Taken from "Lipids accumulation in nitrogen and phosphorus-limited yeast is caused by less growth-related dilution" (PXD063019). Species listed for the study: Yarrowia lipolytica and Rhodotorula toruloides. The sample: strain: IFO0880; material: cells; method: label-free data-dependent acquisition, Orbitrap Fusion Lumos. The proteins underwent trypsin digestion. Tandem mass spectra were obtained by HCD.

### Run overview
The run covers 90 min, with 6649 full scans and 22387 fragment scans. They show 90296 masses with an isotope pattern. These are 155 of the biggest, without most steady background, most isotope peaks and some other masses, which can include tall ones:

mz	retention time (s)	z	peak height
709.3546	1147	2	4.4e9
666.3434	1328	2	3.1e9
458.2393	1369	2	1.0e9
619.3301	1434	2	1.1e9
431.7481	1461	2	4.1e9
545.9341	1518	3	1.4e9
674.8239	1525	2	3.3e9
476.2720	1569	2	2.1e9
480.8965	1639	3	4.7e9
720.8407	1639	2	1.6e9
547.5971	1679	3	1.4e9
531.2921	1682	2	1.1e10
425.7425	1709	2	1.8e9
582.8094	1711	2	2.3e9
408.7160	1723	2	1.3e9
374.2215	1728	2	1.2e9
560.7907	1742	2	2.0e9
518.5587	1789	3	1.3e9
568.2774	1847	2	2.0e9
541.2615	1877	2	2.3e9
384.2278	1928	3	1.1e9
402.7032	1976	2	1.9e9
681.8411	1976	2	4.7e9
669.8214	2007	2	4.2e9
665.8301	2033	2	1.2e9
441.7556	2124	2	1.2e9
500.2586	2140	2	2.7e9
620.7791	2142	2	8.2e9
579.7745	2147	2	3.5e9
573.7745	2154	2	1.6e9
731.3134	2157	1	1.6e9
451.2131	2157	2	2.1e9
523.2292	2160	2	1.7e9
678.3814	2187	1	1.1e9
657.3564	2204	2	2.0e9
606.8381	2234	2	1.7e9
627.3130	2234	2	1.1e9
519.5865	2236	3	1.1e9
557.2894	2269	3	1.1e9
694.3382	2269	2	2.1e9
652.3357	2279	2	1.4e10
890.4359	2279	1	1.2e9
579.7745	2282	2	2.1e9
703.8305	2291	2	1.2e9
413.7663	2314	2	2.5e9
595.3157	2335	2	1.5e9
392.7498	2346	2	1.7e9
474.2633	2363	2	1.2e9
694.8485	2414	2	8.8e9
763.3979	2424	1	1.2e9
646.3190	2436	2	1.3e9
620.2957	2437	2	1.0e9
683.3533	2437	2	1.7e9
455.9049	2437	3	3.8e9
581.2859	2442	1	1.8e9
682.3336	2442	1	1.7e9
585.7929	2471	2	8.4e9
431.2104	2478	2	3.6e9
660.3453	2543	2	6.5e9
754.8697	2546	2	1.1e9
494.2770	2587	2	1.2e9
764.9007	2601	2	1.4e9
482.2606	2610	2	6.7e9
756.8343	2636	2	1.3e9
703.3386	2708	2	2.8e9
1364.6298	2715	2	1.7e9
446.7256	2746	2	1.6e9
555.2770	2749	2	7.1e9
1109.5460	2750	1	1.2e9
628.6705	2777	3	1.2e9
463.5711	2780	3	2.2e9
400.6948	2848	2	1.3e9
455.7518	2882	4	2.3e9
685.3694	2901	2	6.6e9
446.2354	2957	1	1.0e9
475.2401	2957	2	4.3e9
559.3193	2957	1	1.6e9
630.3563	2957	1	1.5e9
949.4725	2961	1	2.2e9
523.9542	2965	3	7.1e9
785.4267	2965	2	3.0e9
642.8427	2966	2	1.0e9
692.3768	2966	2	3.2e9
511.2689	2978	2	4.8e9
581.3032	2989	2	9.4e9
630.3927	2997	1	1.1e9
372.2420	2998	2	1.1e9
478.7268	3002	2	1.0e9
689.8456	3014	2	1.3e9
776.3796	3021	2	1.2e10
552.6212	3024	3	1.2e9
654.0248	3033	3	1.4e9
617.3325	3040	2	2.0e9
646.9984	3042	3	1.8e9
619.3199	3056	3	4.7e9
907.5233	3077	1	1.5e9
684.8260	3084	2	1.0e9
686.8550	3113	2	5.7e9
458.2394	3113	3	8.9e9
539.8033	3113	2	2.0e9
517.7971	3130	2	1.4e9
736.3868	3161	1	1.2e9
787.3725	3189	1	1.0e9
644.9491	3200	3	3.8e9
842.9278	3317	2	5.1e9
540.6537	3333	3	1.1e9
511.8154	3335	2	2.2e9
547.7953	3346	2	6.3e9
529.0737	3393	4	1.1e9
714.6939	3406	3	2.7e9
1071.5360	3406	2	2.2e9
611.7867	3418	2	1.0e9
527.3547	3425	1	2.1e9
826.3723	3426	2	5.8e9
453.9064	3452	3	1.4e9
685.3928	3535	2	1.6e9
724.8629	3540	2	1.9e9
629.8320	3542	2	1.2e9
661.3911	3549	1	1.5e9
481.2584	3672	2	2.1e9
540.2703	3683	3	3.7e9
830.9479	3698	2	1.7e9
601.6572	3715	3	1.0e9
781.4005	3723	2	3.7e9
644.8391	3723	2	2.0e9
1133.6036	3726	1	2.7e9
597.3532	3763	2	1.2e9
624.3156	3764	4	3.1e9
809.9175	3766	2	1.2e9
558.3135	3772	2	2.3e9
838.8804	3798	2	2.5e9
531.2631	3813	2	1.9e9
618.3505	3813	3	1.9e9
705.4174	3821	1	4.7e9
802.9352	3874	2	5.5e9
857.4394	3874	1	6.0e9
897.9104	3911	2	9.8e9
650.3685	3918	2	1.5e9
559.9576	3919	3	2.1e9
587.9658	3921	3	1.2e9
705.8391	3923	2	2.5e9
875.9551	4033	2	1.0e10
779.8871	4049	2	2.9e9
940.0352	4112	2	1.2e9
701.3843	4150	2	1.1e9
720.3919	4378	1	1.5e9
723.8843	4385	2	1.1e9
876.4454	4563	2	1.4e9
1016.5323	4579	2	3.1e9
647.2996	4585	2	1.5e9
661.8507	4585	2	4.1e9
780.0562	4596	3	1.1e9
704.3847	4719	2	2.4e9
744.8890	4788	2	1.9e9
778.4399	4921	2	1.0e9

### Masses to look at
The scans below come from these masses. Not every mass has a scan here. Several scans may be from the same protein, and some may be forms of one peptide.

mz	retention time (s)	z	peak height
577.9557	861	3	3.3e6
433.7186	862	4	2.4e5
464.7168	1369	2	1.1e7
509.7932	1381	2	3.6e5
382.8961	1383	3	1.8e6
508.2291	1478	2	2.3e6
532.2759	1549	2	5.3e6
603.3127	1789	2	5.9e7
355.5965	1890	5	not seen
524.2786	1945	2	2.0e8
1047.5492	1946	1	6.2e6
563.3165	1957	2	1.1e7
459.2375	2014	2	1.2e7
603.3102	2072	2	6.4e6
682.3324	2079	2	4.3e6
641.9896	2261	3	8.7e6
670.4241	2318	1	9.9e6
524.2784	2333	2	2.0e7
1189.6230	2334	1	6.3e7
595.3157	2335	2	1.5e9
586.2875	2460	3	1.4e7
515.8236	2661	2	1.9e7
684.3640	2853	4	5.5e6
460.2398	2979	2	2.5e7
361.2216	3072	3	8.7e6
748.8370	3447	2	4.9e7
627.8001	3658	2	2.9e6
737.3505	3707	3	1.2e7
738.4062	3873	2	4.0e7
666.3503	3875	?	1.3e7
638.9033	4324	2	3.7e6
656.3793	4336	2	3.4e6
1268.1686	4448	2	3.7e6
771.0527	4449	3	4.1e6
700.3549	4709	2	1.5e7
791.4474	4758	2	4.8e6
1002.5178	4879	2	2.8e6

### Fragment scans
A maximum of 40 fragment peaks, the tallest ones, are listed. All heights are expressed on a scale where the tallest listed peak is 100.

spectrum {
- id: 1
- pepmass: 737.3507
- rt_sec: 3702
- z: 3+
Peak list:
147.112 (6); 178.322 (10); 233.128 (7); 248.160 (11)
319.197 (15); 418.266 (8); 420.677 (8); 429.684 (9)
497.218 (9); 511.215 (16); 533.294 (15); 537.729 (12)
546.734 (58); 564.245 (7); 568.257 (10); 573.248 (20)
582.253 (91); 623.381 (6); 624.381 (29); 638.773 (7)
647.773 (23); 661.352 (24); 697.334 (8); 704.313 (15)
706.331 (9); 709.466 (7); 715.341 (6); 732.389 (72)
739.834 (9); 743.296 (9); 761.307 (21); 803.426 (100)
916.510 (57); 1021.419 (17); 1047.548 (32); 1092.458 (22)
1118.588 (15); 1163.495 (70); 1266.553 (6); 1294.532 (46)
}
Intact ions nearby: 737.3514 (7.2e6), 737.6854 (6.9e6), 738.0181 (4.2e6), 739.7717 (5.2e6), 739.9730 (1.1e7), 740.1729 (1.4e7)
Ions assigned: 147.112 = y1, 248.160 = y2, 319.197 = y3, 418.266 = y4, 420.677 = b8-H2O++, 429.684 = b8++, 511.215 = b9++, 533.294 = y5, 537.729 = b10-H2O++, 546.734 = b10++, 573.248 = b11-H2O++, 582.253 = b11++, 638.773 = b12-H2O++, 647.773 = b12++, 661.352 = y6, 704.313 = b13++, 732.389 = y7, 739.834 = b14++, 743.296 = b7-H2O, 761.307 = b7, 803.426 = y8, 916.510 = y9, 1021.419 = b9, 1047.548 = y10, 1092.458 = b10, 1118.588 = y11, 1163.495 = b11, 1294.532 = b12
Match: ADRDESSPYAAMLAAQDVATK, 99%

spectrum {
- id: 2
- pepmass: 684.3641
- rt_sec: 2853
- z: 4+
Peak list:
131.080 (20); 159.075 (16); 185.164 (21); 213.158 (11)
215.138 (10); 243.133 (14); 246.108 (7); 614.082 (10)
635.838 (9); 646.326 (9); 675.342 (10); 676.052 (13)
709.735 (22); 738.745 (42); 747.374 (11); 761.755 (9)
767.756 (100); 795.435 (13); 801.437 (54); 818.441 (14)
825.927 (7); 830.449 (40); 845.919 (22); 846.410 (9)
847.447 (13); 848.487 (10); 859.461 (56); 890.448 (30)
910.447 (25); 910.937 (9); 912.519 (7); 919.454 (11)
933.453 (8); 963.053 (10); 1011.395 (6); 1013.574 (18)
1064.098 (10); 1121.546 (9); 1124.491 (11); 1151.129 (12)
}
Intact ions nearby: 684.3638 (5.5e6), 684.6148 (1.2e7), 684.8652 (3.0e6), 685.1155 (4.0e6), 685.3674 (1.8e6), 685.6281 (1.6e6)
Ions assigned: 131.080 = a2, 159.075 = b2, 246.108 = b3, 676.052 = y19+++, 709.735 = y20+++, 738.745 = y21+++, 767.756 = y22+++, 801.437 = y23+++, 830.449 = y24+++, 859.461 = y25+++, 912.519 = y17++, 963.053 = y18++, 1013.574 = y19++, 1064.098 = y20++, 1151.129 = y22++
Match: SASSTSSTTTGAPRPAPLSLRPTVYTK, 90%

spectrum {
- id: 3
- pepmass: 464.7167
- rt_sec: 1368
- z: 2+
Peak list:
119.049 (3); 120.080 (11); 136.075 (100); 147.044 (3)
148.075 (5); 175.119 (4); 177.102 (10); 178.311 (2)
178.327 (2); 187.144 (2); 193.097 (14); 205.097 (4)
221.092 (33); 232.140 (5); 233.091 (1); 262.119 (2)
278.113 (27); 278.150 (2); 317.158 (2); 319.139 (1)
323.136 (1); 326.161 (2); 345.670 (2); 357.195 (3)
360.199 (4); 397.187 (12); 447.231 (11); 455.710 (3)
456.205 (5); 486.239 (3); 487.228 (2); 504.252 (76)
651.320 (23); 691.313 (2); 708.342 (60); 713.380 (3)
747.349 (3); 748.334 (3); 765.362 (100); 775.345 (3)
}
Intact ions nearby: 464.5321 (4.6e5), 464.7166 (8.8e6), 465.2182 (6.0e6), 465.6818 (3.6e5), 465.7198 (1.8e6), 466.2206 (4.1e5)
Ions assigned: 120.080 = imm. F, 136.075 = imm. Y, 175.119 = y1, 177.102 = int GF-CO, 193.097 = a2, 205.097 = int GF, 221.092 = b2, 232.140 = y2, 262.119 = int GGF, 278.113 = b3, 317.158 = y6-H2O++, 319.139 = int GGFG, 326.161 = y6++, 345.670 = y7-H2O++, 360.199 = y3, 447.231 = y4, 455.710 = prec-H2O++, 456.205 = prec-NH3++, 486.239 = y5-H2O, 487.228 = y5-NH3, 504.252 = y5, 651.320 = y6, 691.313 = y7-NH3, 708.342 = y7, 747.349 = y8-H2O, 748.334 = y8-NH3, 765.362 = y8
Match: YGGFGSQGR, 99%

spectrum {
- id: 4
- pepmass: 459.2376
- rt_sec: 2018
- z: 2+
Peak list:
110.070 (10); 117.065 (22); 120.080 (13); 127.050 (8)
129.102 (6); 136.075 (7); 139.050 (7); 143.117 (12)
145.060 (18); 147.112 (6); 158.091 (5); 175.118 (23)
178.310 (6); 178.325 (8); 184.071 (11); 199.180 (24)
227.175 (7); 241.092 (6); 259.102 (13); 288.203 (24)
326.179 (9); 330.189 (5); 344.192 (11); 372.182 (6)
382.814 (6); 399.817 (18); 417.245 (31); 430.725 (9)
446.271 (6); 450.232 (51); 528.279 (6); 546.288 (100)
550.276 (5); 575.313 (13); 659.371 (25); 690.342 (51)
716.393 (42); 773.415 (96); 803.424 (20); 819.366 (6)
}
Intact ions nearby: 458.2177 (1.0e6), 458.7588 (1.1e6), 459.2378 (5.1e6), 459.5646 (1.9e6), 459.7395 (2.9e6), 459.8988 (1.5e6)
Ions assigned: 117.065 = a2, 127.050 = b2-H2O, 145.060 = b2, 158.091 = y1-NH3, 175.118 = y1, 184.071 = b3-H2O, 241.092 = b4-H2O, 259.102 = b4, 288.203 = y2, 330.189 = y5++, 344.192 = a5, 372.182 = b5, 417.245 = y3, 430.725 = y8++, 450.232 = prec-H2O++, 528.279 = y4-H2O, 546.288 = y4, 659.371 = y5, 716.393 = y6, 773.415 = y7
Match: GSGGLEELR, 99%

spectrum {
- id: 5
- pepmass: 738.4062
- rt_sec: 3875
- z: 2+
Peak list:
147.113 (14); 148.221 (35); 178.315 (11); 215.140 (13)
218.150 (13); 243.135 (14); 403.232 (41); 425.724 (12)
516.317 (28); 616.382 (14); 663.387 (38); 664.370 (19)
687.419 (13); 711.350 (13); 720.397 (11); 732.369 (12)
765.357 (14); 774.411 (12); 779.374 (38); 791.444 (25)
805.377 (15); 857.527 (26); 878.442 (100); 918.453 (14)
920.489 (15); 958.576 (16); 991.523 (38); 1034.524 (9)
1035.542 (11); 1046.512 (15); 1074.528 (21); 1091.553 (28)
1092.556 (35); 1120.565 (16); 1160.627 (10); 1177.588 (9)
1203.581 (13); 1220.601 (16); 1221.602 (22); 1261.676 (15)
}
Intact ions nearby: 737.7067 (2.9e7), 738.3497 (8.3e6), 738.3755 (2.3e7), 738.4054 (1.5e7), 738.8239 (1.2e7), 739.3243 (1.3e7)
Ions assigned: 215.140 = b2, 616.382 = y6, 687.419 = y7, 857.527 = y9, 958.576 = y10, 1160.627 = y12, 1261.676 = y13
Match: LTTDSTGLAAVASLR, 90%

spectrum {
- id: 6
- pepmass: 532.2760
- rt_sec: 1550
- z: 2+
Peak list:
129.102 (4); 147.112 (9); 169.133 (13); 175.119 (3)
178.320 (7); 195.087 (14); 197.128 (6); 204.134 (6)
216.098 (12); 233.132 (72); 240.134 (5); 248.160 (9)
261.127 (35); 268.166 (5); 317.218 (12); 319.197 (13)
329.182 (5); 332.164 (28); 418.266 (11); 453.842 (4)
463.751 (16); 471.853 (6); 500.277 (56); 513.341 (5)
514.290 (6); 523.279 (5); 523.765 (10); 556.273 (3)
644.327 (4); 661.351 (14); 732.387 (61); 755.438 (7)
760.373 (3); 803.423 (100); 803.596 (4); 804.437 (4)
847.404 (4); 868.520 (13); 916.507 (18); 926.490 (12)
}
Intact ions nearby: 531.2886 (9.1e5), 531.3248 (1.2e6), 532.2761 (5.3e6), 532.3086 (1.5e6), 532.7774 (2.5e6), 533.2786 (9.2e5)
Relative to scan 1, the neutral mass is about 1146.49 Da lighter. Recurring here: that scan's y1, y2, y3, y4, y6, y7, y8 and y9.
Ions assigned: 129.102 = y1-H2O, 147.112 = y1, 197.128 = b2-CH4SO, 233.132 = a2, 248.160 = y2, 261.127 = b2, 268.166 = b3-CH4SO, 319.197 = y3, 332.164 = b3, 418.266 = y4, 500.277 = prec-CH4SO++, 523.765 = prec-NH3++, 644.327 = y6-NH3, 661.351 = y6, 732.387 = y7, 803.423 = y8, 916.507 = y9
Match: M[Oxidation]LAAQDVATK, 99%

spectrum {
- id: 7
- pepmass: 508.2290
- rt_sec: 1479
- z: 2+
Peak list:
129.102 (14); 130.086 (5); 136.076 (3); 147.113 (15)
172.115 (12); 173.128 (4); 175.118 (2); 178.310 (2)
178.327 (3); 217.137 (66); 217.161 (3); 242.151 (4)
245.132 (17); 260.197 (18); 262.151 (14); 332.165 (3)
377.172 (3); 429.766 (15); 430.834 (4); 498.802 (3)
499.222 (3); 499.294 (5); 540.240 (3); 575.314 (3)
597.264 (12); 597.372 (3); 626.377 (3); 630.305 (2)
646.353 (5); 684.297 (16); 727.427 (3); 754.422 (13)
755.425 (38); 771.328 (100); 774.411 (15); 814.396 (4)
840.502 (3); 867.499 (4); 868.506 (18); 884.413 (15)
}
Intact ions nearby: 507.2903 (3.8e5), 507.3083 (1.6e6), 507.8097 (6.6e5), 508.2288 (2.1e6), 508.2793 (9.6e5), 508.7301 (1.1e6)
Ions assigned: 136.076 = imm. Y, 175.118 = y1, 217.137 = a2, 245.132 = b2, 262.151 = y2, 332.165 = b3, 499.222 = prec-H2O++, 540.240 = y4, 597.264 = y5, 684.297 = y6, 771.328 = y7, 884.413 = y8
Match: MLSSGYDSR, 99%

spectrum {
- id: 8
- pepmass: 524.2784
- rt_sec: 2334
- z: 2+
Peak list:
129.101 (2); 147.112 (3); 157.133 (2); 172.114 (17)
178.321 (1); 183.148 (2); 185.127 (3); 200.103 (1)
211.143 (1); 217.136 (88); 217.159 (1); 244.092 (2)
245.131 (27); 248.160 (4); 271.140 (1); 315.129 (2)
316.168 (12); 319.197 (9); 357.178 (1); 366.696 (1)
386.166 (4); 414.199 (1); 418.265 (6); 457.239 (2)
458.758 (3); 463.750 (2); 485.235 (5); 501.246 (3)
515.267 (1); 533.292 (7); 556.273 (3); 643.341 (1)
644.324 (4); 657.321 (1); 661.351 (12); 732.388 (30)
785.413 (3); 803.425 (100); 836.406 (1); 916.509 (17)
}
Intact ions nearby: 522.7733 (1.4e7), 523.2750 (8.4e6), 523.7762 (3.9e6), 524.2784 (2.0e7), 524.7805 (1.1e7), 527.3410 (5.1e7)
Against scan 6, the neutral mass is about 16.00 Da lighter. Shared peaks include scan 6's y1, y2, y3, y4, y6, y7, y8 and y9. Shifted by that mass: that scan's b2 to 245.131, b3 to 316.168.
Ions assigned: 129.101 = y1-H2O, 147.112 = y1, 157.133 = int LA-CO, 185.127 = int LA, 200.103 = int AQ, 217.136 = a2, 244.092 = int QD, 245.131 = b2, 248.160 = y2, 271.140 = int AAQ, 315.129 = int AQD, 316.168 = b3, 319.197 = y3, 366.696 = y7++, 386.166 = int AAQD, 414.199 = int AQDV, 418.265 = y4, 458.758 = y9++, 515.267 = b5, 533.292 = y5, 643.341 = y6-H2O, 644.324 = y6-NH3, 661.351 = y6, 732.388 = y7, 785.413 = y8-H2O, 803.425 = y8, 916.509 = y9
Match: MLAAQDVATK, 99%

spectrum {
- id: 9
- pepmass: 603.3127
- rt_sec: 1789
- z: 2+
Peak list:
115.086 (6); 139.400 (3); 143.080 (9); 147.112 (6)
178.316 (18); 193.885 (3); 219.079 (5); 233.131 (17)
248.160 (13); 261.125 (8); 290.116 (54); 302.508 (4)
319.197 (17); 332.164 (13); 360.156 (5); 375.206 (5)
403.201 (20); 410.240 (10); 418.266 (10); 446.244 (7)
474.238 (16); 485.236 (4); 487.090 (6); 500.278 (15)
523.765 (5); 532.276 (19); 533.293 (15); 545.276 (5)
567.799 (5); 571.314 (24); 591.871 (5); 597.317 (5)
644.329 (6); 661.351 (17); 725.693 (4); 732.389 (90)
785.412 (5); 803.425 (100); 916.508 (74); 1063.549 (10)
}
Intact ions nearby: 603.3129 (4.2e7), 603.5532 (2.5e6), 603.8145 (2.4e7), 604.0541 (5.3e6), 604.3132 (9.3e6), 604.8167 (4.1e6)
Against scan 6, the neutral mass is about 142.07 Da heavier. Recurring here: scan 6's y1, y2, y3, y4, y6, y7, y8 and y9. Moved by the same mass: that scan's b2 to 403.201 (b4 here), b3 to 474.238 (b5 here).
Ions assigned: 115.086 = a2, 143.080 = b2, 147.112 = y1, 219.079 = int AM[Oxidation], 233.131 = int M[Oxidation]L-CO, 248.160 = y2, 261.125 = int M[Oxidation]L, 290.116 = b3, 319.197 = y3, 332.164 = int AM[Oxidation]L, 375.206 = a4, 403.201 = b4, 410.240 = b5-CH4SO, 418.266 = y4, 446.244 = a5, 474.238 = b5, 500.278 = y10-CH4SO++, 523.765 = y10-NH3++, 532.276 = y10++, 533.293 = y5, 545.276 = b6, 567.799 = y11++, 571.314 = prec-CH4SO++, 644.329 = y6-NH3, 661.351 = y6, 732.389 = y7, 785.412 = y8-H2O, 803.425 = y8, 916.508 = y9, 1063.549 = y10
Match: AAM[Oxidation]LAAQDVATK, 99%

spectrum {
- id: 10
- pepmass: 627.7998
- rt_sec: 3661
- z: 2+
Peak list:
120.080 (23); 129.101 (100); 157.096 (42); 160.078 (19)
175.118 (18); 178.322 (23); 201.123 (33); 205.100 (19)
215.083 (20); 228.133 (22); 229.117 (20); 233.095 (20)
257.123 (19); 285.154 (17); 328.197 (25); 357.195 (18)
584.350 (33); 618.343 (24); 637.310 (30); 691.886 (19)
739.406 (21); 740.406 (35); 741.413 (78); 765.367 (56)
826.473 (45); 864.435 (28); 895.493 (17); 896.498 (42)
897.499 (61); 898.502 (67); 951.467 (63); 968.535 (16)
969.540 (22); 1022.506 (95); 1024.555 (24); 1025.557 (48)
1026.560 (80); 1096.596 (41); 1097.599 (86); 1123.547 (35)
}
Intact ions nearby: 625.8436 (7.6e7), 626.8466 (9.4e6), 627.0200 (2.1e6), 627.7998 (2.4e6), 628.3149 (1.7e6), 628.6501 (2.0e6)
Ions assigned: 120.080 = imm. F, 175.118 = y1, 205.100 = a2, 215.083 = b2-H2O, 233.095 = b2, 637.310 = y4, 765.367 = y5, 864.435 = y6, 951.467 = y7, 1022.506 = y8, 1123.547 = y9
Match: MTASVQWFER, 99%

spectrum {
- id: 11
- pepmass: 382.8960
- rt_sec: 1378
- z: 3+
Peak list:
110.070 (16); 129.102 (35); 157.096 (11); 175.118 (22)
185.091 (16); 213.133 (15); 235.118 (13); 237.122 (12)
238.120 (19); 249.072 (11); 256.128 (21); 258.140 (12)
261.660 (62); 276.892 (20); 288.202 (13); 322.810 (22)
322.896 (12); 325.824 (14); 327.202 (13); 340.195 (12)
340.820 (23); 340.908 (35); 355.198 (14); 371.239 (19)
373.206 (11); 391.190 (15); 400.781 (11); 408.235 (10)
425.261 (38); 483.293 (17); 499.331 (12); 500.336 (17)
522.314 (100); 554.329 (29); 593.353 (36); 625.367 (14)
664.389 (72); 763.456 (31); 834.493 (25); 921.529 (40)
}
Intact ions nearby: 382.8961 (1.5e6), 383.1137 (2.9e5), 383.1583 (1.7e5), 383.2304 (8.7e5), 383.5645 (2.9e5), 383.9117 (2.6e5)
Ions assigned: 110.070 = imm. H, 157.096 = b3++, 175.118 = y1, 185.091 = int PS, 213.133 = y3++, 235.118 = int PH, 238.120 = int PSA-H2O, 256.128 = int PSA, 261.660 = y4++, 288.202 = y2, 340.195 = y10+++, 355.198 = int PSAV, 408.235 = y3-NH3, 425.261 = y3, 483.293 = b5, 522.314 = y4, 554.329 = b6, 593.353 = y5, 625.367 = b7, 664.389 = y6, 763.456 = y7, 834.493 = y8, 921.529 = y9
Match: KPSAVAAPHLR, 99%

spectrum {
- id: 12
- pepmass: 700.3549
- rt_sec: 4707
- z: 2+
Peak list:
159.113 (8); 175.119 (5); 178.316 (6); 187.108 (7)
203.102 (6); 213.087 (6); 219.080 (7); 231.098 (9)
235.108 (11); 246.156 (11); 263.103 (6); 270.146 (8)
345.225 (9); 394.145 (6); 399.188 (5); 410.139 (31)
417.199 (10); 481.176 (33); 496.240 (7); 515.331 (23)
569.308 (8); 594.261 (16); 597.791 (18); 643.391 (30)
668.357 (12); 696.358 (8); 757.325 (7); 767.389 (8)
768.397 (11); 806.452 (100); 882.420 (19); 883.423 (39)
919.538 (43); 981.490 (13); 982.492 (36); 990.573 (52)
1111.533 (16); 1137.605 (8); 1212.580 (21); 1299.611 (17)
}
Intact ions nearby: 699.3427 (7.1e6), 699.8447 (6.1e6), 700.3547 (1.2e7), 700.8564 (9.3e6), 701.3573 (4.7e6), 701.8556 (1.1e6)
Ions assigned: 175.119 = y1, 219.080 = int M[Oxidation]A, 235.108 = a2, 246.156 = y2, 263.103 = b2, 345.225 = y3, 410.139 = b3, 481.176 = b4, 515.331 = y5, 569.308 = y10++, 594.261 = b5, 643.391 = y6, 668.357 = prec-CH4SO++, 757.325 = b6, 806.452 = y7, 919.538 = y8, 990.573 = y9, 1137.605 = y10
Match: DFM[Oxidation]ALYQGLVAR, 99%
Probable co-eluting peptide: VSTEVDASLSFDK [z=2] - 187.108 = b2, 417.199 = b4, 496.240 = y4, 696.358 = y6, 767.389 = y7, 882.420 = y8, 981.490 = y9

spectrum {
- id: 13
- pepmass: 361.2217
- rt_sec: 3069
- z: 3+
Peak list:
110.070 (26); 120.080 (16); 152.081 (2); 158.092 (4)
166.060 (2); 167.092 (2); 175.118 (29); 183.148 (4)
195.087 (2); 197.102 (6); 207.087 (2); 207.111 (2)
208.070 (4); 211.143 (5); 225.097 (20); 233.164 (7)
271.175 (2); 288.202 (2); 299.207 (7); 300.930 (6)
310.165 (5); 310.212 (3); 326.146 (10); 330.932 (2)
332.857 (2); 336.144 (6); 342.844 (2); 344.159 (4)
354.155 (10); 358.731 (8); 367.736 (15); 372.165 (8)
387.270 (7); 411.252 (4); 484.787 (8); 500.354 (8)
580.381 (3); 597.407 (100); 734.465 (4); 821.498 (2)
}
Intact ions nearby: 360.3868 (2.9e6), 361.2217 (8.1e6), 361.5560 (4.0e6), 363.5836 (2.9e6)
Ions assigned: 110.070 = imm. H, 120.080 = imm. F, 158.092 = y1-NH3, 175.118 = y1, 183.148 = int PL-CO, 197.102 = int SH-CO, 207.087 = int SH-H2O, 211.143 = int PL, 225.097 = int SH, 233.164 = a2, 271.175 = y2-NH3, 288.202 = y2, 299.207 = y5++, 310.212 = int PLV, 354.155 = int FSH-H2O, 367.736 = y6++, 372.165 = int FSH, 387.270 = y3, 411.252 = y7++, 484.787 = y8++, 500.354 = y4, 580.381 = y5-NH3, 597.407 = y5, 734.465 = y6, 821.498 = y7
Match: LFSHPLVLR, 99%

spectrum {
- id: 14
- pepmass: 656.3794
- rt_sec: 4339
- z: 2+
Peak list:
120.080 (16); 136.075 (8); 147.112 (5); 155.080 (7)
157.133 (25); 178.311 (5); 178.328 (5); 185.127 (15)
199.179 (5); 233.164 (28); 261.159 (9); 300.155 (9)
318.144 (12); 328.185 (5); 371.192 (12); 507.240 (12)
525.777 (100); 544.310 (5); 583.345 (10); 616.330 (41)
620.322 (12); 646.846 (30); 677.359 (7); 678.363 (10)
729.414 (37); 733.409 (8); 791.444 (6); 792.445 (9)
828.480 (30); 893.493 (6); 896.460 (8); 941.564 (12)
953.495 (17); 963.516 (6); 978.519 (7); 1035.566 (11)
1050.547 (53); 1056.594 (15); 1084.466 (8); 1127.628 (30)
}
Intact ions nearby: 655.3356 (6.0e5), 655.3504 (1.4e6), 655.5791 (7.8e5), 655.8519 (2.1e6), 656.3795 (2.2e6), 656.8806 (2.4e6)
Ions assigned: 147.112 = y1, 157.133 = a2, 185.127 = b2, 300.155 = y6-NH3++, 328.185 = int DLV, 371.192 = b4, 583.345 = b6, 616.330 = y6, 729.414 = y7, 828.480 = y8, 941.564 = y9, 1056.594 = y10, 1127.628 = y11
Match: AIADLVIPVDASK, 99%

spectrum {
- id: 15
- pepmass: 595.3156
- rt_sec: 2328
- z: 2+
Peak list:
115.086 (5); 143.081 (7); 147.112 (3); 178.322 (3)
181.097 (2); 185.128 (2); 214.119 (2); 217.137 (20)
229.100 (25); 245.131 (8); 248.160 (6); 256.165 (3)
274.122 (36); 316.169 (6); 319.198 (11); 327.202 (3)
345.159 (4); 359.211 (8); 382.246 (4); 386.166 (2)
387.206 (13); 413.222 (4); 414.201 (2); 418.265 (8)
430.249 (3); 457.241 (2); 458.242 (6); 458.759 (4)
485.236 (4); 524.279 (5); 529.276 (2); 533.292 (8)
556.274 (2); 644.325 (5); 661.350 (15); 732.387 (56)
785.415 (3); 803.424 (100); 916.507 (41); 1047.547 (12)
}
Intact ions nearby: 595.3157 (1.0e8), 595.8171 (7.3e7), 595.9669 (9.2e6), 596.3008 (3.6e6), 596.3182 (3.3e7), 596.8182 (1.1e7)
Compared with scan 9, the neutral mass is about 15.99 Da lighter. Recurring here: that scan's y2, y3, y4, y5, y6, y7, y8 and y9. Shifted by that mass: scan 9's b3 to 274.122, b4 to 387.206, b5 to 458.242, b6 to 529.276, y10 to 1047.547.
Ions assigned: 115.086 = a2, 143.081 = b2, 147.112 = y1, 185.128 = int LA, 217.137 = int ML-CO, 245.131 = int ML, 248.160 = y2, 256.165 = int LAA, 274.122 = b3, 316.169 = int AML, 319.198 = y3, 359.211 = a4, 386.166 = int AAQD, 387.206 = b4, 418.265 = y4, 430.249 = a5, 458.242 = b5, 458.759 = y9++, 524.279 = y10++, 529.276 = b6, 533.292 = y5, 644.325 = y6-NH3, 661.350 = y6, 732.387 = y7, 785.415 = y8-H2O, 803.424 = y8, 916.507 = y9, 1047.547 = y10
Match: AAMLAAQDVATK, 99%

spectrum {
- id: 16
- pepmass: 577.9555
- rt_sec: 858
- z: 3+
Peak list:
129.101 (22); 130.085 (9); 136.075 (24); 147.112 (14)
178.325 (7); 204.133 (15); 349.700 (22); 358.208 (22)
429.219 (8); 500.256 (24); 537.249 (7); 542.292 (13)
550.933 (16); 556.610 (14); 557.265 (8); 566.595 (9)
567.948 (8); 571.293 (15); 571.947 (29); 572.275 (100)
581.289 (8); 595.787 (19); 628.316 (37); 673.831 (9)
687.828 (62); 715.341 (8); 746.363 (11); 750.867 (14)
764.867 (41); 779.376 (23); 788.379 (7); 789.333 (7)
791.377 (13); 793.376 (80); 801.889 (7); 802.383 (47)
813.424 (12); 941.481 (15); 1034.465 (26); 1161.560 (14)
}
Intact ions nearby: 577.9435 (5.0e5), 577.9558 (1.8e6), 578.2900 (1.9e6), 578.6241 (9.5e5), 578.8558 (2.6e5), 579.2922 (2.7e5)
Ions assigned: 129.101 = y1-H2O, 130.085 = y1-NH3, 136.075 = imm. Y, 147.112 = y1, 204.133 = y2, 349.700 = y7++, 358.208 = y4, 429.219 = b4, 500.256 = b5, 542.292 = y6, 571.293 = b6, 571.947 = prec-H2O+++, 572.275 = prec-NH3+++, 581.289 = y11++, 595.787 = b11++, 628.316 = b7, 687.828 = b13++, 764.867 = b15++, 779.376 = y16-H2O++, 788.379 = y16++, 791.377 = b8, 793.376 = b16++, 813.424 = y8, 941.481 = y9, 1034.465 = b10, 1161.560 = y11
Match: RSANAAGYQDRPSPGGK, 99%

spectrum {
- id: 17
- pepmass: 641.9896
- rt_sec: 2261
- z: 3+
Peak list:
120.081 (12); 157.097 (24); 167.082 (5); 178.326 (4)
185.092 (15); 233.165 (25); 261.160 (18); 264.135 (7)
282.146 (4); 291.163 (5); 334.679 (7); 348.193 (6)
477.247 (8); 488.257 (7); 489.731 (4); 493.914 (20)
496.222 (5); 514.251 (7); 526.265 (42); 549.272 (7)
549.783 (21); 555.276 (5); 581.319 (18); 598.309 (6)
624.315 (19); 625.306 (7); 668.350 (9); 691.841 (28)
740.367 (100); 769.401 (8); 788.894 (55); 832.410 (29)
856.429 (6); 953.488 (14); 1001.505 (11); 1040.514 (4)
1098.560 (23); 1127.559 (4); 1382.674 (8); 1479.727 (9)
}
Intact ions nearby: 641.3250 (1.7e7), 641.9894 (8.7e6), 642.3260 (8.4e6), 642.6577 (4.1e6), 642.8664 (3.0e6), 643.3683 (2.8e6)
Ions assigned: 120.081 = imm. F, 157.097 = int SP-CO, 167.082 = int SP-H2O, 185.092 = int SP, 233.165 = a2, 261.160 = b2, 264.135 = int SPP-H2O, 282.146 = int SPP, 291.163 = y5++, 334.679 = y6++, 348.193 = b3, 477.247 = y9++, 526.265 = y16+++, 555.276 = y11-H2O++, 581.319 = y5, 668.350 = y6, 691.841 = y14++, 740.367 = y15++, 769.401 = y7, 788.894 = y16++, 832.410 = y17++, 856.429 = y8, 953.488 = y9, 1040.514 = y10, 1127.559 = y11, 1382.674 = y14, 1479.727 = y15
Match: LFSPPPSASSPSTSPTHAR, 99%

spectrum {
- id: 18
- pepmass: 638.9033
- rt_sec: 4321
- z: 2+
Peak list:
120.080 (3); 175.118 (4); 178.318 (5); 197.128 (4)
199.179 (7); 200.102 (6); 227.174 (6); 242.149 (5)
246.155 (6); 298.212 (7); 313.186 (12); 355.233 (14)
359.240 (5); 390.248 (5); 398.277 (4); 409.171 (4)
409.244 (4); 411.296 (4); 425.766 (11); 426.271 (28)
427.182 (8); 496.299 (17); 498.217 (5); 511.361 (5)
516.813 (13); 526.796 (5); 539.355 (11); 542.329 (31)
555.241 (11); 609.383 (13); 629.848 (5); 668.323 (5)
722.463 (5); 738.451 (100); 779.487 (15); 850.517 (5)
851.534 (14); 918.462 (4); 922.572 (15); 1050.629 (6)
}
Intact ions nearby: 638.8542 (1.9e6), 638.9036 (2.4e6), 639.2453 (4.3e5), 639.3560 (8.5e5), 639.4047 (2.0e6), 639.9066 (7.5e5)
Ions assigned: 197.128 = int PV, 199.179 = a2, 200.102 = int QA, 227.174 = b2, 242.149 = int LQ, 313.186 = int LQA, 355.233 = b3, 398.277 = a4, 409.244 = b4-NH3, 426.271 = b4, 511.361 = a5, 539.355 = b5, 542.329 = y5, 738.451 = y7, 851.534 = y8, 922.572 = y9, 1050.629 = y10
Match: LLQALPVPANLK, 90%

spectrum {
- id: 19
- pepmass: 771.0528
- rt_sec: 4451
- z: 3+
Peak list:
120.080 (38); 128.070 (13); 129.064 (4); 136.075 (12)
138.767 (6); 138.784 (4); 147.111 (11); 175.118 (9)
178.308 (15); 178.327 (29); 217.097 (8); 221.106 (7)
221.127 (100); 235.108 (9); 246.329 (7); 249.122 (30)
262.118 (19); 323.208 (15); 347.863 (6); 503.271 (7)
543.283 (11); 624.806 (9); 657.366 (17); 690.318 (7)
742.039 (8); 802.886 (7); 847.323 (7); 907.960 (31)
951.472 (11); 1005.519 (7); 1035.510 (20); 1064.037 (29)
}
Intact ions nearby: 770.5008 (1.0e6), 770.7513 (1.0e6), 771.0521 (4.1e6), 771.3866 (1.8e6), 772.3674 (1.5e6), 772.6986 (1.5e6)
Ions assigned: 120.080 = imm. F, 175.118 = y1, 503.271 = y8++, 624.806 = y10++, 742.039 = y21+++, 802.886 = y14++, 907.960 = y16++, 951.472 = y17++, 1005.519 = y8, 1035.510 = y19++, 1064.037 = y20++
Match: SPGPASPLLGADQDAFDFPRPR, 90%

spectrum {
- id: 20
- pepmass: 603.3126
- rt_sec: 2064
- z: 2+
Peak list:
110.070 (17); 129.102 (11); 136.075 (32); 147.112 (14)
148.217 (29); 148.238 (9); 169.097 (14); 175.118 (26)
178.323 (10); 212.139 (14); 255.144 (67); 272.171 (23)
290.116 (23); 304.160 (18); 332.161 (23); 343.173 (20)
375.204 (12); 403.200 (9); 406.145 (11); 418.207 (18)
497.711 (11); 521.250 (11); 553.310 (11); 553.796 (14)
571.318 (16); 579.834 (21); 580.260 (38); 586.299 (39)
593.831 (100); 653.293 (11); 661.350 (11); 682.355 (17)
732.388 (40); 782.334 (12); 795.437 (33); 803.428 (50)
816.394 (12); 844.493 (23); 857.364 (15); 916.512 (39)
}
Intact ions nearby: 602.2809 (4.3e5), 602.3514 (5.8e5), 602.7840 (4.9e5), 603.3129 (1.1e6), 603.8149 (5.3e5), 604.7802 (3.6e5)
The same precursor as scan 9, but 5 min later. Recurring here: that scan's b3, b4, y1, y6, y7, y8 and y9.
Ions assigned: 129.102 = y1-H2O, 147.112 = y1, 290.116 = b3, 332.161 = int AM[Oxidation]L, 375.204 = a4, 403.200 = b4, 661.350 = y6, 732.388 = y7, 803.428 = y8, 916.512 = y9
Match: AAM[Oxidation]LAAQDVATK, 90%

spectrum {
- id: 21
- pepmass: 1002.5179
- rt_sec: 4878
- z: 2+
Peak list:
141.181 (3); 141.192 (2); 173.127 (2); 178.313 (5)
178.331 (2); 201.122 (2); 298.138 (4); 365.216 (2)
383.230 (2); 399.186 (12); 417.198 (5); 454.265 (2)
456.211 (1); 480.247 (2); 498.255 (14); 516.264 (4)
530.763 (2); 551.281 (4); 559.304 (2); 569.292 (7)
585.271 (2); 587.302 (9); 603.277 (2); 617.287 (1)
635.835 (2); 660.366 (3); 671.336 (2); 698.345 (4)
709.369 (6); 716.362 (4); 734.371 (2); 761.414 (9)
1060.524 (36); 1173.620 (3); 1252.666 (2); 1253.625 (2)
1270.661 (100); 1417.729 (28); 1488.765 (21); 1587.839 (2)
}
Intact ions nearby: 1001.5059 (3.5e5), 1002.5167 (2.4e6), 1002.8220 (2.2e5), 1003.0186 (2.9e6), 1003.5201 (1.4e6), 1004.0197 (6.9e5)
Ions assigned: 173.127 = int SI-CO, 201.122 = int SI, 298.138 = b3-H2O, 399.186 = b4-H2O, 417.198 = b4, 498.255 = b5-H2O, 516.264 = b5, 530.763 = y10++, 559.304 = a6, 569.292 = b6-H2O, 587.302 = b6, 635.835 = y12++, 660.366 = y6, 709.369 = y13++, 716.362 = b7-H2O, 734.371 = b7, 761.414 = y7, 1060.524 = y10, 1173.620 = y11, 1253.625 = y12-NH3, 1270.661 = y12, 1417.729 = y13, 1488.765 = y14, 1587.839 = y15
Match: DSITVAFPIPSDTPTSSIR, 90%

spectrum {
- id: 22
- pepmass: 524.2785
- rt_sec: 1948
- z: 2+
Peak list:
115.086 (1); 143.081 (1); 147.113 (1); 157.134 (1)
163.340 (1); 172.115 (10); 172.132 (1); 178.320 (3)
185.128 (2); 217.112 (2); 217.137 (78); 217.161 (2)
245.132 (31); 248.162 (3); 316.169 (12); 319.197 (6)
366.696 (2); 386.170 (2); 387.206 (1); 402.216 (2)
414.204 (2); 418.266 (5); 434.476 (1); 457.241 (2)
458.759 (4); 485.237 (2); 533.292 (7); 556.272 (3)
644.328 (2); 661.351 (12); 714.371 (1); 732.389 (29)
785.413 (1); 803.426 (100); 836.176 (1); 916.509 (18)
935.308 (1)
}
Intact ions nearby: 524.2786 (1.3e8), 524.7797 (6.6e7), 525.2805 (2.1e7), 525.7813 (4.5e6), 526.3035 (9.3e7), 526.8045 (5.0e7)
Same precursor as scan 8, but 6 min earlier. Shared peaks include that scan's y4, y5, y6, y7, y7++, y8, y9 and y9++.
Ions assigned: 115.086 = int AA-CO, 143.081 = int AA, 147.113 = y1, 157.134 = int LA-CO, 185.128 = int LA, 217.137 = a2, 245.132 = b2, 248.162 = y2, 316.169 = b3, 319.197 = y3, 366.696 = y7++, 386.170 = int AAQD, 387.206 = b4, 402.216 = y8++, 418.266 = y4, 458.759 = y9++, 533.292 = y5, 644.328 = y6-NH3, 661.351 = y6, 714.371 = y7-H2O, 732.389 = y7, 785.413 = y8-H2O, 803.426 = y8, 916.509 = y9
Match: MLAAQDVATK, 99%

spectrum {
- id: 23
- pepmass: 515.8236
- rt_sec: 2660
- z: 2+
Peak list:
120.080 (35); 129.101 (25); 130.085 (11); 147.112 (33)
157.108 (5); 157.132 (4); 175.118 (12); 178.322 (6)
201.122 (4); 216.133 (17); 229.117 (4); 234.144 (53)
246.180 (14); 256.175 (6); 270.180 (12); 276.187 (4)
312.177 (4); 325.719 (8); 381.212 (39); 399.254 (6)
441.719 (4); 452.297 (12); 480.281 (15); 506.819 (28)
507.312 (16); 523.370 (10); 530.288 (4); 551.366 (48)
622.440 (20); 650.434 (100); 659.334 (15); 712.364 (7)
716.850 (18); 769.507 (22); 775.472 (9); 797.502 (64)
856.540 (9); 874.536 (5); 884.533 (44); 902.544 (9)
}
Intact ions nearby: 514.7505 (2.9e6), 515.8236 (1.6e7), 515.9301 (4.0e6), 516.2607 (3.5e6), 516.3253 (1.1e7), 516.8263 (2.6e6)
Ions assigned: 120.080 = imm. F, 129.101 = y1-H2O, 130.085 = y1-NH3, 147.112 = y1, 216.133 = y2-H2O, 234.144 = y2, 256.175 = b2, 276.187 = b5++, 325.719 = b6++, 381.212 = y3, 399.254 = b7++, 452.297 = b4, 480.281 = y4, 506.819 = prec-H2O++, 507.312 = prec-NH3++, 523.370 = a5, 551.366 = b5, 622.440 = a6, 650.434 = b6, 769.507 = a7, 775.472 = y7, 797.502 = b7, 856.540 = a8, 874.536 = y8, 884.533 = b8
Match: RVPVVVFSK, 99%

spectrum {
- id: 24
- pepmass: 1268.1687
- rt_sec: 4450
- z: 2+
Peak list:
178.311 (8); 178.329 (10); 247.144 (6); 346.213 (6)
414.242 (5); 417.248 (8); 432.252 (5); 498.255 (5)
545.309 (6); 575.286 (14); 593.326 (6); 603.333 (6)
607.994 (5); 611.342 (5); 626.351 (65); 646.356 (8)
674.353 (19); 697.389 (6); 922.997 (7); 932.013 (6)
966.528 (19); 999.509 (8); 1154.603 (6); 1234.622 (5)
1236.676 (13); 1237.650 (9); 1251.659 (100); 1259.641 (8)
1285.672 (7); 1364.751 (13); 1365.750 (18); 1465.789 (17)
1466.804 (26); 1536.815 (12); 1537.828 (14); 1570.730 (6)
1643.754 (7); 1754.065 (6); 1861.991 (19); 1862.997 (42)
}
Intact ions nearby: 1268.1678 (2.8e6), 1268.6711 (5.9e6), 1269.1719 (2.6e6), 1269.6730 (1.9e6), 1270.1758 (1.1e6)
Ions assigned: 247.144 = b2, 346.213 = b3, 417.248 = b4, 498.255 = int PDLAT, 545.309 = b6, 611.342 = int PDLATL, 626.351 = y6, 646.356 = a7, 674.353 = b7, 697.389 = y7, 966.528 = y10, 999.509 = b10, 1154.603 = y12, 1234.622 = y13-NH3, 1251.659 = y13, 1364.751 = y14, 1365.750 = y14 iso1, 1465.789 = y15, 1466.804 = y15 iso1, 1536.815 = y16, 1537.828 = y16 iso1, 1861.991 = y19
Match: FVVAAGEPDLATLPSTPATAPPSPTK, 99%

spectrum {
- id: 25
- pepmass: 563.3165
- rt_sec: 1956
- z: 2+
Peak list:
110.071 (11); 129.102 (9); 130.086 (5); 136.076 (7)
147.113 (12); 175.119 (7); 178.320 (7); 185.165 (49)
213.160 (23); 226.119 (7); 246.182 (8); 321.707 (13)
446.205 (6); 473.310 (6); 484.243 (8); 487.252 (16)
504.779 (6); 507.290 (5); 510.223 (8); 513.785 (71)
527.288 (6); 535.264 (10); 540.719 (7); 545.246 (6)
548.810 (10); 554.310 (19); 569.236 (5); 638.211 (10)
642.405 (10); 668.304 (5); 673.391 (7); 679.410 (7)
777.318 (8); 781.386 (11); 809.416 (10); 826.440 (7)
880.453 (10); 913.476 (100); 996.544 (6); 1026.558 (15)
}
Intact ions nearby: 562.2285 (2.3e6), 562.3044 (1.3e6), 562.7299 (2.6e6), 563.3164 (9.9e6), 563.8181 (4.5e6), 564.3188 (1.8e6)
Ions assigned: 110.071 = imm. H, 129.102 = y1-H2O, 130.086 = y1-NH3, 147.113 = y1, 185.165 = a2, 213.160 = b2, 246.182 = y2, 473.310 = y5, 504.779 = y10-H2O++, 513.785 = y10++, 554.310 = prec-H2O++, 673.391 = y7, 781.386 = b8, 809.416 = y8-NH3, 826.440 = y8, 880.453 = b9, 913.476 = y9, 1026.558 = y10
Match: VLSH[Oxidation]EAGAVVK, 90%

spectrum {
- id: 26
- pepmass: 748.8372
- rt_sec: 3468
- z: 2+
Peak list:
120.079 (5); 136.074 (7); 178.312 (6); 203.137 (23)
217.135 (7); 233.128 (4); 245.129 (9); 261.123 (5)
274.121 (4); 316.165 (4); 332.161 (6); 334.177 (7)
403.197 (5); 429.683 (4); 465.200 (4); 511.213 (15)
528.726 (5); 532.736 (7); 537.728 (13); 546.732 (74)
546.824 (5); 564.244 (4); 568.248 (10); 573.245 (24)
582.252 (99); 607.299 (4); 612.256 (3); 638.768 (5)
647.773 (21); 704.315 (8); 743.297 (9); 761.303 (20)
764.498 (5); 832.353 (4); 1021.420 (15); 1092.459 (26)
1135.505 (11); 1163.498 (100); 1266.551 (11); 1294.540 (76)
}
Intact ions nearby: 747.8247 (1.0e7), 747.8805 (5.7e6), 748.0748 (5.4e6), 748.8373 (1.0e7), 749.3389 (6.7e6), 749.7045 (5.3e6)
Relative to scan 1, the neutral mass is about 713.37 Da lighter. The peaks in common include that scan's b9++, b10, b10++, b11, b11++, b12, b12++ and b13++. Moved by the same mass: that scan's y9 to 203.137 (y2 here), y10 to 334.177 (y3 here).
Ions assigned: 136.074 = imm. Y, 203.137 = y2, 233.128 = int PY-CO, 261.123 = int PY, 274.121 = int AAM, 332.161 = int PYA, 334.177 = y3, 403.197 = int PYAA, 429.683 = b8++, 511.213 = b9++, 537.728 = b10-H2O++, 546.732 = b10++, 573.245 = b11-H2O++, 582.252 = b11++, 638.768 = b12-H2O++, 647.773 = b12++, 704.315 = b13++, 743.297 = b7-H2O, 761.303 = b7, 1021.420 = b9, 1092.459 = b10, 1135.505 = a11, 1163.498 = b11, 1294.540 = b12
Match: ADRDESSPYAAMLA, 99%

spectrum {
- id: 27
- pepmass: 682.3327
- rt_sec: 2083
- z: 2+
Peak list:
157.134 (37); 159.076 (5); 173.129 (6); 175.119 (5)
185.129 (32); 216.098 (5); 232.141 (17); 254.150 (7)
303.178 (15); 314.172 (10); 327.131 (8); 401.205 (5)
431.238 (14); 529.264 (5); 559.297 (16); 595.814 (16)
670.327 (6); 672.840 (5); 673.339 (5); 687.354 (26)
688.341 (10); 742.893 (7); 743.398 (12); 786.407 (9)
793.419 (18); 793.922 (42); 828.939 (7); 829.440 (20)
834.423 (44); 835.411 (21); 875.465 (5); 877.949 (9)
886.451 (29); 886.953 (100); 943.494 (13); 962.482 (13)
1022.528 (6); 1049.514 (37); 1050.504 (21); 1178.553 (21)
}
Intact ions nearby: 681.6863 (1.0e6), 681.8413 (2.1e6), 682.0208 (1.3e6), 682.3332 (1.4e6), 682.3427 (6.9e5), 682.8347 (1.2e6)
Ions assigned: none made
Match: no peptide assigned
Several fragments fit a peptide of similar m/z: ALESQFQQQAGR [z=2] - 175.119 = y1, 185.129 = b2, 232.141 = y2, 303.178 = y3, 314.172 = b3, 401.205 = b4, 431.238 = y4, 529.264 = b5, 559.297 = y5, 687.354 = y6, 834.423 = y7, 962.482 = y8, 1049.514 = y9, 1178.553 = y10

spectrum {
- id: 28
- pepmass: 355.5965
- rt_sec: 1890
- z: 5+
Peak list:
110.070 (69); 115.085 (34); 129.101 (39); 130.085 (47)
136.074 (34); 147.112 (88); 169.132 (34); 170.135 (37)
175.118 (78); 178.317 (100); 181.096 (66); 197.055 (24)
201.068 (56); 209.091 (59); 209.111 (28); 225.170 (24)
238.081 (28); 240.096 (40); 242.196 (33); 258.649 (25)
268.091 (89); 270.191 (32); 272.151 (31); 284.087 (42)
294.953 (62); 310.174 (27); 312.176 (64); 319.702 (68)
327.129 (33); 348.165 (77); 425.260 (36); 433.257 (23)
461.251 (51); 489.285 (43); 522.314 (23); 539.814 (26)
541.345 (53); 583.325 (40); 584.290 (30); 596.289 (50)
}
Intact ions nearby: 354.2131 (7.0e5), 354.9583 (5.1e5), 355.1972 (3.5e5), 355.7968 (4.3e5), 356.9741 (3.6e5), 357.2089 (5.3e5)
Ions assigned: 110.070 = imm. H, 175.118 = y1, 312.176 = y2, 348.165 = b3-NH3, 425.260 = y3, 461.251 = b4-NH3, 489.285 = y8++, 522.314 = y4, 539.814 = y9++, 583.325 = y10++
Match: QVHLMSTTRPTPLHR, 99%

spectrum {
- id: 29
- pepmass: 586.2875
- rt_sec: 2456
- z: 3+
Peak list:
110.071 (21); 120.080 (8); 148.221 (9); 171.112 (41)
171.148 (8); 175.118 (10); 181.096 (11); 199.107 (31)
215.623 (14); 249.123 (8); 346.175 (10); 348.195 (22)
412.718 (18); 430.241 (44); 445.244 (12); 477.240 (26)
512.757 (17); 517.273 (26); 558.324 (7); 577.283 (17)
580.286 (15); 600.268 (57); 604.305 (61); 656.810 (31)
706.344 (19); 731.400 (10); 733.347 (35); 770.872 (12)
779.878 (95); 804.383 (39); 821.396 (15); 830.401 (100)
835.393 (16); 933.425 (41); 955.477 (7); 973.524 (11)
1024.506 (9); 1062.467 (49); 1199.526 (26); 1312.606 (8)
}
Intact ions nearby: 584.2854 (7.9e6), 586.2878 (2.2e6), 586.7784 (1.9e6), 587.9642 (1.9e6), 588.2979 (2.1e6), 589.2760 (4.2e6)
Ions assigned: 110.071 = imm. H, 120.080 = imm. F, 171.112 = a2, 175.118 = y1, 181.096 = b2-H2O, 199.107 = b2, 215.623 = y4++, 249.123 = int TF, 346.175 = b3, 348.195 = b6++, 412.718 = b7++, 430.241 = y4, 445.244 = b4, 477.240 = b8++, 512.757 = b9++, 517.273 = y5, 558.324 = b5, 577.283 = b10++, 580.286 = prec-H2O+++, 600.268 = y11++, 604.305 = y6, 656.810 = y12++, 706.344 = y13++, 733.347 = y7, 770.872 = y14-H2O++, 779.878 = y14++, 804.383 = y8, 821.396 = y15-H2O++, 830.401 = y15++, 933.425 = y9, 1024.506 = b9, 1062.467 = y10, 1199.526 = y11, 1312.606 = y12
Match: PTFVLHEEAESSPASR, 99%

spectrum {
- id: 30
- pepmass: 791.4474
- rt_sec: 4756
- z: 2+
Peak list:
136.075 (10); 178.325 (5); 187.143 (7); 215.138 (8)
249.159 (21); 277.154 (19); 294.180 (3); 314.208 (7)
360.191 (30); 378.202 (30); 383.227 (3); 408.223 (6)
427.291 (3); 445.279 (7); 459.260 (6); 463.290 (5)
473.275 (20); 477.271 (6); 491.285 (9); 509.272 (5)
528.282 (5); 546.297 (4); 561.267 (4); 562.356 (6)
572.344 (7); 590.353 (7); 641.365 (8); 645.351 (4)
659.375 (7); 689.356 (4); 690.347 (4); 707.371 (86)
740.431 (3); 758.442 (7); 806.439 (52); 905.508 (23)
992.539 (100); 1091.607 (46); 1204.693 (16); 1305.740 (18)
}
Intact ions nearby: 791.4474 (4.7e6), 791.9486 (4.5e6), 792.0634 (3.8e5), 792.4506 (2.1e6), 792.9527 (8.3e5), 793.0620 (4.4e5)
Ions assigned: 136.075 = imm. Y, 187.143 = int TL-CO, 215.138 = int TL, 249.159 = a2, 277.154 = b2, 294.180 = y2, 314.208 = int TLV, 360.191 = b3-H2O, 378.202 = b3, 383.227 = int SVVP, 408.223 = y3, 463.290 = a4, 473.275 = b4-H2O, 477.271 = int YTLV, 491.285 = b4, 509.272 = y4, 561.267 = int PTTNF, 562.356 = a5, 572.344 = b5-H2O, 590.353 = b5, 659.375 = b6-H2O, 689.356 = y6-H2O, 690.347 = y6-NH3, 707.371 = y6, 758.442 = b7-H2O, 806.439 = y7, 905.508 = y8, 992.539 = y9, 1091.607 = y10, 1204.693 = y11, 1305.740 = y12
Match: LYTLVSVVPTTNFK, 99%

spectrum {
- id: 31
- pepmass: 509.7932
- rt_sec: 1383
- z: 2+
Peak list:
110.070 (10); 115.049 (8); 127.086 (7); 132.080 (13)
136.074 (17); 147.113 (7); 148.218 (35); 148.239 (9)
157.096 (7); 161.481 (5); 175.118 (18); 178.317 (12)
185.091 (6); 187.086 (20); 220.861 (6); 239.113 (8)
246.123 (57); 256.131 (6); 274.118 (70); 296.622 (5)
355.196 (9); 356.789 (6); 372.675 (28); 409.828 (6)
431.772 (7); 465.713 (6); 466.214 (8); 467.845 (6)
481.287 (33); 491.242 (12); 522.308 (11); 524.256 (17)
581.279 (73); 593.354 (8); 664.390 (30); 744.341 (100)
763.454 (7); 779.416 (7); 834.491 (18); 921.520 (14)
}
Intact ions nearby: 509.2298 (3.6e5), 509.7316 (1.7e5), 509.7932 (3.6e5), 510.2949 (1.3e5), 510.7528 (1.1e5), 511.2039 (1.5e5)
Against scan 11, this peptide measures about 128.09 Da lighter. The peaks in common include that scan's y1, y4, y5, y6, y7, y8 and y9. Moved by the same mass: that scan's b5 to 355.196 (b4 here).
Ions assigned: 110.070 = imm. H, 157.096 = a2, 175.118 = y1, 185.091 = b2, 256.131 = b3, 355.196 = b4, 522.308 = y4, 593.354 = y5, 664.390 = y6, 763.454 = y7, 834.491 = y8, 921.520 = y9
Match: PSAVAAPHLR, 99%

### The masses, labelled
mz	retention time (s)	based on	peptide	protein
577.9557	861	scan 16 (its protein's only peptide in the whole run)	RSANAAGYQDRPSPGGK	BY PROTMAP: gi|472582070|gb|EMS19772.1| transcription regulator [Rhodosporidium toruloides NP11] gi|647394338|emb|CDR35567.1| RHTO0S01e02190g1_1 [Rhodosporidium toruloides] (A0A0K3CLH0) (rests on one peptide)
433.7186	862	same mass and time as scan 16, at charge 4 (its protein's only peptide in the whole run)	RSANAAGYQDRPSPGGK	BY PROTMAP: gi|472582070|gb|EMS19772.1| transcription regulator [Rhodosporidium toruloides NP11] gi|647394338|emb|CDR35567.1| RHTO0S01e02190g1_1 [Rhodosporidium toruloides] (A0A0K3CLH0) (rests on one peptide)
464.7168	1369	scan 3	YGGFGSQGR	DNA 3'-5' helicase (A0A0K3CUU3)
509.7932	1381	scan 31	PSAVAAPHLR	BY PROTMAP: gi|342321207|gb|EGU13142.1| Mitochondrial outer membrane protein IML2 [Rhodotorula glutinis ATCC 204091] (A0A0K3CM87)
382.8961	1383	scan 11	KPSAVAAPHLR	BY PROTMAP: gi|342321207|gb|EGU13142.1| Mitochondrial outer membrane protein IML2 [Rhodotorula glutinis ATCC 204091] (A0A0K3CM87)
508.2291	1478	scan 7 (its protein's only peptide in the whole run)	MLSSGYDSR	non-specific serine/threonine protein kinase (A0A0K3CEC0) (rests on one peptide)
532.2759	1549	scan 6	M[Oxidation]LAAQDVATK	Ribosomal protein S11-domain containing protein (A0A2T0AJK2)
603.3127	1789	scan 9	AAM[Oxidation]LAAQDVATK	Ribosomal protein S11-domain containing protein (A0A2T0AJK2)
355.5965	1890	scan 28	QVHLMSTTRPTPLHR	Cation efflux protein transmembrane domain-containing protein (A0A0K3CEK9)
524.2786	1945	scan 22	MLAAQDVATK	Ribosomal protein S11-domain containing protein (A0A2T0AJK2)
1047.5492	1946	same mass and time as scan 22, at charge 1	MLAAQDVATK	Ribosomal protein S11-domain containing protein (A0A2T0AJK2)
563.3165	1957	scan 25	VLSH[Oxidation]EAGAVVK	Adenylosuccinate lyase (A0A061AKE8)
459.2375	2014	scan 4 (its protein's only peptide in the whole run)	GSGGLEELR	BY PROTMAP: gi|342321352|gb|EGU13286.1| Enoyl-CoA hydratase/carnithine racemase [Rhodotorula glutinis ATCC 204091] (A0A0K3CJ86) (rests on one peptide)
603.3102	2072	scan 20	AAM[Oxidation]LAAQDVATK	Ribosomal protein S11-domain containing protein (A0A2T0AJK2)
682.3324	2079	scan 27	unknown	-
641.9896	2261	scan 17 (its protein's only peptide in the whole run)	LFSPPPSASSPSTSPTHAR	Uncharacterized protein (A0A2T0A272) (rests on one peptide)
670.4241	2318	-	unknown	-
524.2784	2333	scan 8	MLAAQDVATK	Ribosomal protein S11-domain containing protein (A0A2T0AJK2)
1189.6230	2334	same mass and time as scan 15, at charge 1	AAMLAAQDVATK	Ribosomal protein S11-domain containing protein (A0A2T0AJK2)
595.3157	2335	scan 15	AAMLAAQDVATK	Ribosomal protein S11-domain containing protein (A0A2T0AJK2)
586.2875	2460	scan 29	PTFVLHEEAESSPASR	Cation efflux protein transmembrane domain-containing protein (A0A0K3CEK9)
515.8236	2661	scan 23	RVPVVVFSK	BY PROTMAP: gi|472583651|gb|EMS21275.1| glutaredoxin domain containing protein [Rhodosporidium toruloides NP11] gi|647403306|emb|CDR49448.1| RHTO0S26e01992g1_1 [Rhodosporidium toruloides] (A0A0K3CDE9)
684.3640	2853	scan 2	SASSTSSTTTGAPRPAPLSLRPTVYTK	histone acetyltransferase (A0A2S9ZXG8)
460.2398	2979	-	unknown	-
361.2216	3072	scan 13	LFSHPLVLR	BY PROTMAP: gi|472583651|gb|EMS21275.1| glutaredoxin domain containing protein [Rhodosporidium toruloides NP11] gi|647403306|emb|CDR49448.1| RHTO0S26e01992g1_1 [Rhodosporidium toruloides] (A0A0K3CDE9)
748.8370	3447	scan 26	ADRDESSPYAAMLA	Ribosomal protein S11-domain containing protein (A0A2T0AJK2)
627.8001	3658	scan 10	MTASVQWFER	Adenylosuccinate lyase (A0A061AKE8)
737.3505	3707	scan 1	ADRDESSPYAAMLAAQDVATK	Ribosomal protein S11-domain containing protein (A0A2T0AJK2)
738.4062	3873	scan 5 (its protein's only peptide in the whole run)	LTTDSTGLAAVASLR	BY PROTMAP: gi|472583157|gb|EMS20811.1| subtilisin-like protease [Rhodosporidium toruloides NP11] gi|647397380|emb|CDR40356.1| RHTO0S05e02190g1_1 [Rhodosporidium toruloides] (A0A0K3CKB9) (rests on one peptide)
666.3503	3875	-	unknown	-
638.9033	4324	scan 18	LLQALPVPANLK	DNA 3'-5' helicase (A0A0K3CUU3)
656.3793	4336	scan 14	AIADLVIPVDASK	Hsp70 protein-domain containing protein (A0A0K3CBG2)
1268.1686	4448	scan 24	FVVAAGEPDLATLPSTPATAPPSPTK	histone acetyltransferase (A0A2S9ZXG8)
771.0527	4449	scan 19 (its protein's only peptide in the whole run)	SPGPASPLLGADQDAFDFPRPR	Proteophosphoglycan ppg4 (A0A0K3CCS4) (rests on one peptide)
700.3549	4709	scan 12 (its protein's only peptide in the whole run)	DFM[Oxidation]ALYQGLVAR	Mitochondrial import inner membrane translocase subunit (A0A061B2H9) (rests on one peptide)
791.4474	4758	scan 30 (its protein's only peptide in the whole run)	LYTLVSVVPTTNFK	BY PROTMAP: gi|472586916|gb|EMS24415.1| large subunit ribosomal protein L31e [Rhodosporidium toruloides NP11] gi|647394905|emb|CDR36140.1| RHTO0S01e15148g1_1 [Rhodosporidium toruloides] (A0A0K3C8A6) (rests on one peptide)
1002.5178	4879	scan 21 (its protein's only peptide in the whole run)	DSITVAFPIPSDTPTSSIR	NudC domain-containing protein 1 (A0A0K3CE39) (rests on one peptide)

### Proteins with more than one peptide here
- Scans 1, 6, 8, 9, 15, 20, 22 and 26: 4 peptides of Ribosomal protein S11-domain containing protein (AAT19DRAFT_9265, A0A2T0AJK2). These scans cover residues 97-117 of its 184 residues.
- Scans 2 and 24: 2 peptides of histone acetyltransferase (AAT19DRAFT_11170, A0A2S9ZXG8). These scans cover residues 406-458 of its 567 residues.
- Scans 3 and 18: 2 peptides of DNA 3'-5' helicase (FGENESH: predicted gene_15.198, A0A0K3CUU3). These scans cover residues 199-210 and 864-872 of its 1428 residues.
- Scans 10 and 25: 2 peptides of Adenylosuccinate lyase (RHTO0S_03e01728g, A0A061AKE8). These scans cover residues 316-325 and 401-411 of its 482 residues.
- Scans 11 and 31: 2 peptides of BY PROTMAP: gi|342321207|gb|EGU13142.1| Mitochondrial outer membrane protein IML2 [Rhodotorula glutinis ATCC 204091] (FGENESH: predicted gene_12.109, A0A0K3CM87). These scans cover residues 192-202 of its 775 residues.
- Scans 13 and 23: 2 peptides of BY PROTMAP: gi|472583651|gb|EMS21275.1| glutaredoxin domain containing protein [Rhodosporidium toruloides NP11] gi|647403306|emb|CDR49448.1| RHTO0S26e01992g1_1 [Rhodosporidium toruloides] (FGENESH: predicted gene_4.207, A0A0K3CDE9). These scans cover residues 36-44 and 319-327 of its 415 residues.
- Scans 28 and 29: 2 peptides of Cation efflux protein transmembrane domain-containing protein (FGENESH: predicted gene_5.408, A0A0K3CEK9). These scans cover residues 6-21 and 993-1007 of its 1212 residues.